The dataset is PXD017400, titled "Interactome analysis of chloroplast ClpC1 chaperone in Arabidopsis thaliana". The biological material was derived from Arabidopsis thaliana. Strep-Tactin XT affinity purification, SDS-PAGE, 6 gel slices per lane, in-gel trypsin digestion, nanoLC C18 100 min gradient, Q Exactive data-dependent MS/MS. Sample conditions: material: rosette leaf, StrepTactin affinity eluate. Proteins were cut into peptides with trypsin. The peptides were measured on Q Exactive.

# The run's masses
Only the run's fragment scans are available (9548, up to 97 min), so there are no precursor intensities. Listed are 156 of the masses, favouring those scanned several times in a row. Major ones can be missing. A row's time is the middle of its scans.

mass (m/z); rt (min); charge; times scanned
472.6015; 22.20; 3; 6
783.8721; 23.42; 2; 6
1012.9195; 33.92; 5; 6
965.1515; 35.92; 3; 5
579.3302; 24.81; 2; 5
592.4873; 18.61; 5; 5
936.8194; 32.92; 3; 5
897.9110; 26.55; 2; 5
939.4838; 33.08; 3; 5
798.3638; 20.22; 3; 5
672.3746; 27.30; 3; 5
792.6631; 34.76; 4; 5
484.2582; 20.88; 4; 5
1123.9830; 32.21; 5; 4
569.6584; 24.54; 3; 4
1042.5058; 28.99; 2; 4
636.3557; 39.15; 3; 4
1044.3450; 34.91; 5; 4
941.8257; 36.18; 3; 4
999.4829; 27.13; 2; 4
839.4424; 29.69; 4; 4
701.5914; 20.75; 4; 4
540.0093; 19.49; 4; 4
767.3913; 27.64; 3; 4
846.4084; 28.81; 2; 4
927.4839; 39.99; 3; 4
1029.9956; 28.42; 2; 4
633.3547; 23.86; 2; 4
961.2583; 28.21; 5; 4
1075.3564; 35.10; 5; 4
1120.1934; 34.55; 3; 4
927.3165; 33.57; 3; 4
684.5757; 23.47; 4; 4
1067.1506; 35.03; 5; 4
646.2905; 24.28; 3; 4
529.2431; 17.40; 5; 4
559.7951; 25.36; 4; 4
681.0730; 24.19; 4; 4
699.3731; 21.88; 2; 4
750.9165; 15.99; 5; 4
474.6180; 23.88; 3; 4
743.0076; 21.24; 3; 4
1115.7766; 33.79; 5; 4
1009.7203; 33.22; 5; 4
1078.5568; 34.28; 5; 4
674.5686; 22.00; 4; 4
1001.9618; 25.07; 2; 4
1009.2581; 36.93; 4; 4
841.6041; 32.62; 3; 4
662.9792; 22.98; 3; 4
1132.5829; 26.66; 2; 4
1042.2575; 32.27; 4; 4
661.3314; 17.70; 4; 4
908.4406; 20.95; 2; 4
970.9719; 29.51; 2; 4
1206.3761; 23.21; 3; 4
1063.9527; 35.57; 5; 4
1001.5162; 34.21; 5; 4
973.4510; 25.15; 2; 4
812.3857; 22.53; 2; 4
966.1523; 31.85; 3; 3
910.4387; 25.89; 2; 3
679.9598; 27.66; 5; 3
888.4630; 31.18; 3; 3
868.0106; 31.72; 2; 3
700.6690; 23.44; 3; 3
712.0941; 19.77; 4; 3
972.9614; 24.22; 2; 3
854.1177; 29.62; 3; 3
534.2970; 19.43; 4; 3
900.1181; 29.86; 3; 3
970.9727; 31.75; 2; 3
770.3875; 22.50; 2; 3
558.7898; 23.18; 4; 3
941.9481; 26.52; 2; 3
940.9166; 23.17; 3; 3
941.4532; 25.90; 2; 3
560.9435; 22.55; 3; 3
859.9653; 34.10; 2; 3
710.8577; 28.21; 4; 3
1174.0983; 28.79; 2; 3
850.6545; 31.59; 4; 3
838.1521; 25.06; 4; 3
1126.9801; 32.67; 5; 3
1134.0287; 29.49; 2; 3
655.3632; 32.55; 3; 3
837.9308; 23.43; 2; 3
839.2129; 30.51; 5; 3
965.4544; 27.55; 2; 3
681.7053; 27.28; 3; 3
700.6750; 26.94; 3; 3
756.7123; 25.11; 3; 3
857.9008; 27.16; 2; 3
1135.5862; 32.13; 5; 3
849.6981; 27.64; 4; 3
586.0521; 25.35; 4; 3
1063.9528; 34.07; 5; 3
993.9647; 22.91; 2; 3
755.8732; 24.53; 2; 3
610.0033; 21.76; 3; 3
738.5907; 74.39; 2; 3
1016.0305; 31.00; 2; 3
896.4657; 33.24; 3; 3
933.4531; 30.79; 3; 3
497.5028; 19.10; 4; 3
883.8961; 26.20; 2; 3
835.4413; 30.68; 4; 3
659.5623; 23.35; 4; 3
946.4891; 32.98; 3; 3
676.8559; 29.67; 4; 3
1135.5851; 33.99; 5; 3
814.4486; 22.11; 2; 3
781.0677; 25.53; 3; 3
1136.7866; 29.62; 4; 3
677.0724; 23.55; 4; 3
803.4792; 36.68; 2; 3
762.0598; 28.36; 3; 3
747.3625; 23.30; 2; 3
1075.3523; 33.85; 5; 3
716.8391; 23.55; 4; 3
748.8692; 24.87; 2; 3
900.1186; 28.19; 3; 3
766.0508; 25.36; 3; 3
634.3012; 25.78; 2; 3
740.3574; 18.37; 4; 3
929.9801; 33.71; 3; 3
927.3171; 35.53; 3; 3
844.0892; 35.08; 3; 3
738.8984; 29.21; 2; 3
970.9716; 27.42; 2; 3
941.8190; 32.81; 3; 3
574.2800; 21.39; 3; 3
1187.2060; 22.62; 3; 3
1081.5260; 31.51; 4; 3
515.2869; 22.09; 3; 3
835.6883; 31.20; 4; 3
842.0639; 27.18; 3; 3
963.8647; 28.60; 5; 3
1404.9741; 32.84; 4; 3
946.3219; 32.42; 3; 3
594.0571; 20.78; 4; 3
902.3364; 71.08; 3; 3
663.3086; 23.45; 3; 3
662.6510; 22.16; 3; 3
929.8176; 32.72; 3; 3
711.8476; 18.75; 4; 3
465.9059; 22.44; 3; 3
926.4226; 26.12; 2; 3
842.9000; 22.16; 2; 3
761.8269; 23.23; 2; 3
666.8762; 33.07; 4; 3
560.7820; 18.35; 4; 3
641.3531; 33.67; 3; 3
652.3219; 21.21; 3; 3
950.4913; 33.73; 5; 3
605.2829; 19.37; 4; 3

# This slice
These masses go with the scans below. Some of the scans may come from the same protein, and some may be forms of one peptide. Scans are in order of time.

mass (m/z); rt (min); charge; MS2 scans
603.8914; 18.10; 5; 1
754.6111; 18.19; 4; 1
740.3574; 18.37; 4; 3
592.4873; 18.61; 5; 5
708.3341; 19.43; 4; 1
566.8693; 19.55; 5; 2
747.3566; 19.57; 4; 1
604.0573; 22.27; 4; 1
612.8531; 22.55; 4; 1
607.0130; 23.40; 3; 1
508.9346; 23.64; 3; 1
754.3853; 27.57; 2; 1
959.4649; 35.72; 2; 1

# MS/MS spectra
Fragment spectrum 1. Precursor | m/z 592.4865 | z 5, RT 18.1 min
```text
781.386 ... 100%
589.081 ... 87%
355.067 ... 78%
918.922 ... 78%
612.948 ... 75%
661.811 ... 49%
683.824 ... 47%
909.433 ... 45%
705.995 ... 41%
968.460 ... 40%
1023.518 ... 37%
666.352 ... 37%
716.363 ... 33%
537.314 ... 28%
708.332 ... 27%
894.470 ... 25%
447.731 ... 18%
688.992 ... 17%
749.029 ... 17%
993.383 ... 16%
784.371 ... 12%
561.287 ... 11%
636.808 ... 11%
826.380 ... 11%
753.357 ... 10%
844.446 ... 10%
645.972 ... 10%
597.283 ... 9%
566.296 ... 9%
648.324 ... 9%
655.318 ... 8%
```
Top candidate: KGGLSTGDKPGGEHAEEEGVEIDESKFR
Probability: 0.90
Protein: Em-like protein GEA6 (EM6, Q02973)
Peak labels: 447.73 is y7++ | 537.31 is y4 | 589.08 is p-NH3^5 | 612.95 is b19+++ | 645.97 is b20+++ | 666.35 is y5 | 688.99 is b21+++ | 716.36 is b8 | 781.39 is y6 | 844.45 is b9 | 894.47 is y7 | 918.92 is b19++ | 968.46 is b20++ | 1023.52 is y8

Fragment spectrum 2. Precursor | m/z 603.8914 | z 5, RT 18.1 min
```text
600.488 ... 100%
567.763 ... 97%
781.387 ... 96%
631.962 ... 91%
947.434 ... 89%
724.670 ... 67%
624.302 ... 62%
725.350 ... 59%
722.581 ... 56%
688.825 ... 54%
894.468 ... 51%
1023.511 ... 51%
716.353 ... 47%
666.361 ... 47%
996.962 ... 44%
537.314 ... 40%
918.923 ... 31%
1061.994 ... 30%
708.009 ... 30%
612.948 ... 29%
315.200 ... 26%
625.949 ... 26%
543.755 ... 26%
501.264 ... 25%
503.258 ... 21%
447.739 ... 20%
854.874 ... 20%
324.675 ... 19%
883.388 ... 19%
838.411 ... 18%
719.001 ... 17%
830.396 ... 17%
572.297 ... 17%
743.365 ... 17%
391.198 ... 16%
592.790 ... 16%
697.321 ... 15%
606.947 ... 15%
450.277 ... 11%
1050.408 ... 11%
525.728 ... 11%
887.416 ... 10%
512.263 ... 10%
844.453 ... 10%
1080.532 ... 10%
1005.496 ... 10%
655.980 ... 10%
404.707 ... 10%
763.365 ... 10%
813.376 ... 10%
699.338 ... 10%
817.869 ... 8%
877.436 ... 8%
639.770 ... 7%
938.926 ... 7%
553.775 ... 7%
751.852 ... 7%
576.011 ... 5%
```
Top candidate: KGGLSTGDKPGGE[+57.0215]HAEEEGVEIDESKFR
Probability: 0.10
Other candidates: KGGLSTGDK[+57.0215]PGGEHAEEEGVEIDESKFR, 0.05; KGGLSTGDKPGGEH[+57.0215]AEEEGVEIDESKFR, 0.05; KGGLSTGDKPGGEHAEEE[+57.0215]GVEIDESKFR, 0.05
Protein: Em-like protein GEA6 (EM6, Q02973), if the peptide is right
Peak labels for the first candidate: 324.68 is y5-H2O++ | 391.20 is y6++ | 447.74 is y7++ | 450.28 is y3 | 503.26 is y8-H2O++ | 512.26 is y8++ | 537.31 is y4 | 600.49 is p-NH3^5 | 612.95 is b18+++ | 631.96 is b19+++ | 666.36 is y5 | 699.34 is b8-NH3 | 716.35 is b8 | 724.67 is y19+++ | 725.35 is b15++ | 763.37 is y6-H2O | 781.39 is y6 | 844.45 is b9 | 877.44 is y7-NH3 | 887.42 is y24+++ | 894.47 is y7 | 918.92 is b18++ | 938.93 is b19-NH3++ | 947.43 is b19++ | 996.96 is b20++ | 1005.50 is y8-H2O | 1023.51 is y8

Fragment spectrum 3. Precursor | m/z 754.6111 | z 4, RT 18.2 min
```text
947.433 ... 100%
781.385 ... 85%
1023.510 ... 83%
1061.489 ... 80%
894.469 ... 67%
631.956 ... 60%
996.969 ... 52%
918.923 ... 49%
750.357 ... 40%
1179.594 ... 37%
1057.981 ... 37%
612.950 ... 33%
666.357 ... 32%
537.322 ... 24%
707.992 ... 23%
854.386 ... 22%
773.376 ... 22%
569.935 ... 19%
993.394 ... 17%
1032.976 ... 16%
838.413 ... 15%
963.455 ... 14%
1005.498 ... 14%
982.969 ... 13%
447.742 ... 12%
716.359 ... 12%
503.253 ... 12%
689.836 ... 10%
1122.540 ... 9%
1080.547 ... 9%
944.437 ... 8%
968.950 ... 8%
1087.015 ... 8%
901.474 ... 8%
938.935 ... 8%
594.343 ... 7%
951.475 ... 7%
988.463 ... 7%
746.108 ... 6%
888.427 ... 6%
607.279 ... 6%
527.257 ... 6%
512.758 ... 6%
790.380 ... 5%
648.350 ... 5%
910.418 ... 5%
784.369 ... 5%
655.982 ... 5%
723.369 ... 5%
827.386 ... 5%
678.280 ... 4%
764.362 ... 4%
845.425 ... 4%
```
Top candidate: KGGLSTGDK[+57.0215]PGGEHAEEEGVEIDESKFR
Probability: 0.15
Other candidates: K[+57.0215]GGLSTGDKPGGEHAEEEGVEIDESKFR, 0.15; [+57.0215]-KGGLSTGDKPGGEHAEEEGVEIDESKFR, 0.05
Protein: Em-like protein GEA6 (EM6, Q02973), if the peptide is right
Peak labels for the first candidate: 447.74 is y7++ | 503.25 is y8-H2O++ | 569.94 is b17+++ | 612.95 is b18+++ | 631.96 is b19+++ | 648.35 is y5-H2O | 666.36 is y5 | 689.84 is b14++ | 707.99 is b21+++ | 716.36 is b8 | 750.36 is p-NH3++++ | 764.36 is y6-NH3 | 781.39 is y6 | 894.47 is y7 | 901.47 is b9 | 910.42 is b18-NH3++ | 918.92 is b18++ | 947.43 is b19++ | 988.46 is b20-NH3++ | 996.97 is b20++ | 1005.50 is y8-H2O | 1023.51 is y8 | 1057.98 is y19++ | 1061.49 is b21++ | 1179.59 is y10

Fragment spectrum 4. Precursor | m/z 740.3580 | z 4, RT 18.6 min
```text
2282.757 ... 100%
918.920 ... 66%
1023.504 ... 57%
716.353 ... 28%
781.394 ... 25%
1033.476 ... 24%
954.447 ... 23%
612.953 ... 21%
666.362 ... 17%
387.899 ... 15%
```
Same neutral mass as scan 1, at another charge. Shared peaks include scan 1's b8, b19++, b19+++, y5, y6 and y8.
Top candidate: KGGLSTGDKPGGEHAEEEGVEIDESKFR
Probability: 0.60
Protein: Em-like protein GEA6 (EM6, Q02973), if the peptide is right
Peak labels: 612.95 is b19+++ | 666.36 is y5 | 716.35 is b8 | 781.39 is y6 | 918.92 is b19++ | 1023.50 is y8

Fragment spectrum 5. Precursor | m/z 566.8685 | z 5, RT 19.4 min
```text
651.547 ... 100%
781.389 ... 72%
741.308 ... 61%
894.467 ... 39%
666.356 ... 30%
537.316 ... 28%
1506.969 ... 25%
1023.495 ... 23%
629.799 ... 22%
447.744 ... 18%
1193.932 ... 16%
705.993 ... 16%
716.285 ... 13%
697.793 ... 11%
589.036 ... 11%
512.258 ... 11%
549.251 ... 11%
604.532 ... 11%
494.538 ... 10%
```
Relative to scan 1, this peptide measures about 128.09 Da lighter. The peaks in common include scan 1's y4, y5, y6, y7 and y8.
Top candidate: GGLSTGDKPGGEHAEEEGVEIDESKFR
Probability: 0.60
Protein: Em-like protein GEA6 (EM6, Q02973), if the peptide is right
Peak labels: 447.74 is y7++ | 512.26 is y8++ | 537.32 is y4 | 666.36 is y5 | 781.39 is y6 | 894.47 is y7 | 1023.50 is y8

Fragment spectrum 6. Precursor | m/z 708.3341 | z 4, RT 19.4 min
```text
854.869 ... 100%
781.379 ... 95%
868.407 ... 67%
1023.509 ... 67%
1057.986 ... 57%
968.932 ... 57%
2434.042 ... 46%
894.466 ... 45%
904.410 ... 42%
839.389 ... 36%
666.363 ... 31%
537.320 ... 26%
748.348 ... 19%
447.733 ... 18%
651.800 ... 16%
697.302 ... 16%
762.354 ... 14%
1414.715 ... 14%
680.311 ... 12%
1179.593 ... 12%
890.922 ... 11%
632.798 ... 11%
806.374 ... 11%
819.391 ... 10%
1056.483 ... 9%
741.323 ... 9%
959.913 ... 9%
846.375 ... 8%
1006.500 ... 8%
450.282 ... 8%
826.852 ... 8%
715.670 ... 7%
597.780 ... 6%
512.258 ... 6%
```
Compared with scan 1, the neutral mass is about 128.09 Da lighter. Recurring here: scan 1's y4, y5, y6, y7, y7++ and y8. Moved by the same mass, divided by the ion's charge: scan 1's b19++ to 854.87 (b18++ here), b20++ to 904.41 (b19++ here).
Top candidate: GGLSTGDKPGGEHAEEEGVEIDESKFR
Probability: 0.99
Protein: Em-like protein GEA6 (EM6, Q02973)
Peak labels: 447.73 is y7++ | 450.28 is y3 | 512.26 is y8++ | 537.32 is y4 | 632.80 is b14++ | 666.36 is y5 | 748.35 is y20+++ | 781.38 is y6 | 819.39 is y14++ | 839.39 is y23+++ | 846.38 is b18-NH3++ | 854.87 is b18++ | 868.41 is y24+++ | 894.47 is y7 | 904.41 is b19++ | 959.91 is b20-H2O++ | 968.93 is b20++ | 1006.50 is y8-NH3 | 1023.51 is y8 | 1056.48 is b12 | 1057.99 is y19++ | 1179.59 is y10

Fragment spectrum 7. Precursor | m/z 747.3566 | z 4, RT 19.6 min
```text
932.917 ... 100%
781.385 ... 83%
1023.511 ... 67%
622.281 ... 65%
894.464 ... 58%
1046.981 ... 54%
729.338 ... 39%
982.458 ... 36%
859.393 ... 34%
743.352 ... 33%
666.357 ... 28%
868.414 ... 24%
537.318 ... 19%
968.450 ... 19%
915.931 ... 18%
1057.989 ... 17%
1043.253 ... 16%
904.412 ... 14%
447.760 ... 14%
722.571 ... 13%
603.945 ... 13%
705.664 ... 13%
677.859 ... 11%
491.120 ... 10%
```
Top candidate: [+27.9949]-KGGLSTGDKPGGEHAEEEGVEIDESKFR
Probability: 0.30
Protein: Em-like protein GEA6 (EM6, Q02973), if the peptide is right
Peak labels: 537.32 is y4 | 622.28 is b19+++ | 666.36 is y5 | 705.66 is y19+++ | 781.39 is y6 | 868.41 is y24+++ | 894.46 is y7 | 904.41 is b18++ | 932.92 is b19++ | 982.46 is b20++ | 1023.51 is y8 | 1046.98 is b21++ | 1057.99 is y19++

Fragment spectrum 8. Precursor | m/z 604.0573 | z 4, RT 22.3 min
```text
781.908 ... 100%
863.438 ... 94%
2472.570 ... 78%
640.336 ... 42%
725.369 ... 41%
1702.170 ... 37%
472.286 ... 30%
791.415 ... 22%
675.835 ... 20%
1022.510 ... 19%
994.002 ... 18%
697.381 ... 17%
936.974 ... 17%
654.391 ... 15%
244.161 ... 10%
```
Top candidate: INAGANFYIVGRDPAGMGHPVEK
Probability: 0.90
Protein: ATP sulfurylase 1, chloroplastic (APS1, Q9LIK9) (or a close relative)
Peak labels: 472.29 is y4 | 675.84 is y13++ | 725.37 is y14++ | 781.91 is y15++ | 863.44 is y16++ | 936.97 is y17++ | 994.00 is y18++ | 1022.51 is y10

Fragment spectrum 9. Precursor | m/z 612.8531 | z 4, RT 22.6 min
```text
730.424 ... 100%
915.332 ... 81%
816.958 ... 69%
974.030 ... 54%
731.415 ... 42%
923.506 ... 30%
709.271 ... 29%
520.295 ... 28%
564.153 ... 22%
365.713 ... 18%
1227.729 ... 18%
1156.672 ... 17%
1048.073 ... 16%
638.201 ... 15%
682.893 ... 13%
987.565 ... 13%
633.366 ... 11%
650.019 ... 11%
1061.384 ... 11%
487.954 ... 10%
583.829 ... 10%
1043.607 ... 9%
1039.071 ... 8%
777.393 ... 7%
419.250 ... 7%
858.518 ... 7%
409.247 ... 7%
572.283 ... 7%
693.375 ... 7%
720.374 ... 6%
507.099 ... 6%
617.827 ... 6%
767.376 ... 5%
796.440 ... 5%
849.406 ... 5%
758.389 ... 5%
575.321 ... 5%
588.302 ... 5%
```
Top candidate: KIIFTNVGNPHALGQKPLTFPR
Probability: 0.99
Protein: Glutamate--glyoxylate aminotransferase 1 (GGAT1, Q9LR30) (or a close relative)
Peak labels: 365.71 is y6++ | 487.95 is y13+++ | 520.30 is y4 | 633.37 is y5 | 682.89 is y12++ | 730.42 is y6 | 731.42 is y13++ | 816.96 is y15++ | 858.52 is y7 | 923.51 is y17++ | 974.03 is y18++ | 987.57 is b9 | 1039.07 is y19-NH3++ | 1043.61 is y9 | 1156.67 is y10 | 1227.73 is y11

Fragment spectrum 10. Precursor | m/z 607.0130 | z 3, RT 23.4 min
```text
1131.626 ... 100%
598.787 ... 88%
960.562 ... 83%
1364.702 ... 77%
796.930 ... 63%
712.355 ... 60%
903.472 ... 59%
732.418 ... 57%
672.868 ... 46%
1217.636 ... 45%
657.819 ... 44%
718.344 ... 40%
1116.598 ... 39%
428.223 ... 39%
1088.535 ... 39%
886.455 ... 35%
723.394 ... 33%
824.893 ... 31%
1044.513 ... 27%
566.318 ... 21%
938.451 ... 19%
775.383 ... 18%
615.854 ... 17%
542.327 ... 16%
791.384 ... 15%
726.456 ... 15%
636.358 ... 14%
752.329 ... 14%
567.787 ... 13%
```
Top candidate: IIFTNVGNPHALGQKPL
Probability: 0.99
Protein: Glutamate--glyoxylate aminotransferase 1 (GGAT1, Q9LR30) (or a close relative)
Peak labels: 542.33 is y5 | 566.32 is y11++ | 615.85 is y12++ | 672.87 is y13++ | 723.39 is y14++ | 726.46 is y7 | 796.93 is y15++ | 960.56 is y9 | 1131.63 is y11

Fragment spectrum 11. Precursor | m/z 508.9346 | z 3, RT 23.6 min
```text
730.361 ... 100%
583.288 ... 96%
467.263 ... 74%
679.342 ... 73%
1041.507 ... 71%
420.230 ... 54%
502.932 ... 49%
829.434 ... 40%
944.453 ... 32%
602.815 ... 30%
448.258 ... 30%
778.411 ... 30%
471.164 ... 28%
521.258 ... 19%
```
Top candidate: QAGKVPDVFYC[+57.0215]LK
Probability: 0.99
Protein: Glutamate--glyoxylate aminotransferase 1 (GGAT1, Q9LR30) (or a close relative)
Peak labels: 420.23 is y3 | 467.26 is b5-NH3 | 502.93 is p-H2O+++ | 521.26 is y8++ | 583.29 is y4 | 679.34 is b7-NH3 | 730.36 is y5 | 778.41 is b8-NH3 | 829.43 is y6 | 944.45 is y7 | 1041.51 is y8

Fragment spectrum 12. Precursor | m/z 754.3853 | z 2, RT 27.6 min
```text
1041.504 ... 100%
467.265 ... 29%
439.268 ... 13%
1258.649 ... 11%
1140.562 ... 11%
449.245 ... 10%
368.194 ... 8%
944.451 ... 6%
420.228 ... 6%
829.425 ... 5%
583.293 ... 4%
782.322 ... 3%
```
Compared with scan 11, this peptide measures about 17.03 Da lighter. The peaks in common include that scan's y3, y4, y6, y7 and y8.
Top candidate: [-17.0265]-QAGKVPDVFYC[+57.0215]LK
Probability: 0.99
Protein: Glutamate--glyoxylate aminotransferase 1 (GGAT1, Q9LR30) (or a close relative)
Peak labels: 368.19 is b4 | 420.23 is y3 | 439.27 is a5 | 449.25 is b5-H2O | 467.27 is b5 | 583.29 is y4 | 782.32 is int. PDVFYC[+57.0215] | 829.43 is y6 | 944.45 is y7 | 1041.50 is y8 | 1140.56 is y9

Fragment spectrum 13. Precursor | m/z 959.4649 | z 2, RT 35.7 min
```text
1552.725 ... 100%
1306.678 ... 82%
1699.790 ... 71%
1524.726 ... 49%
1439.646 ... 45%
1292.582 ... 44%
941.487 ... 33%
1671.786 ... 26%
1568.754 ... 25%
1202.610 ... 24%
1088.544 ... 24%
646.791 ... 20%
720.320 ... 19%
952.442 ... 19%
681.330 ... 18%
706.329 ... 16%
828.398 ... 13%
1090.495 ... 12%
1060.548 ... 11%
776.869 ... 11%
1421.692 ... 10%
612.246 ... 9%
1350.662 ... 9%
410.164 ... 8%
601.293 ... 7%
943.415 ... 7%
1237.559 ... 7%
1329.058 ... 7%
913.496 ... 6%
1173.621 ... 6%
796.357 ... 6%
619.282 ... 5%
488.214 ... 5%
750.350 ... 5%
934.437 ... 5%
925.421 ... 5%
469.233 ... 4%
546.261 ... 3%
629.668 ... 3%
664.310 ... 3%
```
Top candidate: MAFFDPSRPQDFLFIS
Probability: 0.99
Protein: ATP sulfurylase 1, chloroplastic (APS1, Q9LIK9)
Peak labels: 488.21 is int. PQDF | 612.25 is b5 | 646.79 is b11++ | 681.33 is int. PSRPQD | 720.32 is b12++ | 776.87 is b13++ | 934.44 is b8-H2O | 952.44 is b8 | 1292.58 is b11 | 1306.68 is y11 | 1421.69 is y12 | 1439.65 is b12 | 1524.73 is a13 | 1552.73 is b13 | 1568.75 is y13 | 1699.79 is b14

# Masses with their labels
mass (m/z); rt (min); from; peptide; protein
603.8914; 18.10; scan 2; KGGLSTGDKPGGE[+57.0215]HAEEEGVEIDESKFR (only a guess); EM6, if the peptide is right
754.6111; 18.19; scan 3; KGGLSTGDK[+57.0215]PGGEHAEEEGVEIDESKFR (only a guess); EM6, if the peptide is right
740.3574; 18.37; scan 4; KGGLSTGDKPGGEHAEEEGVEIDESKFR (uncertain); EM6, if the peptide is right
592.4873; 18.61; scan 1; KGGLSTGDKPGGEHAEEEGVEIDESKFR; EM6
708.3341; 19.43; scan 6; GGLSTGDKPGGEHAEEEGVEIDESKFR; EM6
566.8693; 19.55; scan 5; GGLSTGDKPGGEHAEEEGVEIDESKFR (uncertain); EM6, if the peptide is right
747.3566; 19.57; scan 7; [+27.9949]-KGGLSTGDKPGGEHAEEEGVEIDESKFR (only a guess); EM6, if the peptide is right
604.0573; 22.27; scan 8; INAGANFYIVGRDPAGMGHPVEK; APS1 (or a close relative)
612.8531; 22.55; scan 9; KIIFTNVGNPHALGQKPLTFPR; GGAT1 (or a close relative)
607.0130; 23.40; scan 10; IIFTNVGNPHALGQKPL; GGAT1 (or a close relative)
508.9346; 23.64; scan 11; QAGKVPDVFYC[+57.0215]LK; GGAT1 (or a close relative)
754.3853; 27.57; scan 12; [-17.0265]-QAGKVPDVFYC[+57.0215]LK; GGAT1 (or a close relative)
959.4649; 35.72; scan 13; MAFFDPSRPQDFLFIS; APS1

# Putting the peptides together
- Scans 1 and 6: 2 peptides of Em-like protein GEA6 (EM6, Q02973). These scans cover residues 62-89 of its 92 residues. Scans 2, 3, 4, 5 and 7 may belong here too.
- Scans 8 and 13: 2 peptides of ATP sulfurylase 1, chloroplastic (APS1, Q9LIK9). These scans cover residues 339-361 and 400-415 of its 463 residues. 1 of the peptides could also come from a close relative.
- Scans 9, 10, 11 and 12: 3 peptides of Glutamate--glyoxylate aminotransferase 1 (GGAT1, Q9LR30). These scans cover residues 39-60 and 407-419 of its 481 residues. Each could also come from a close relative.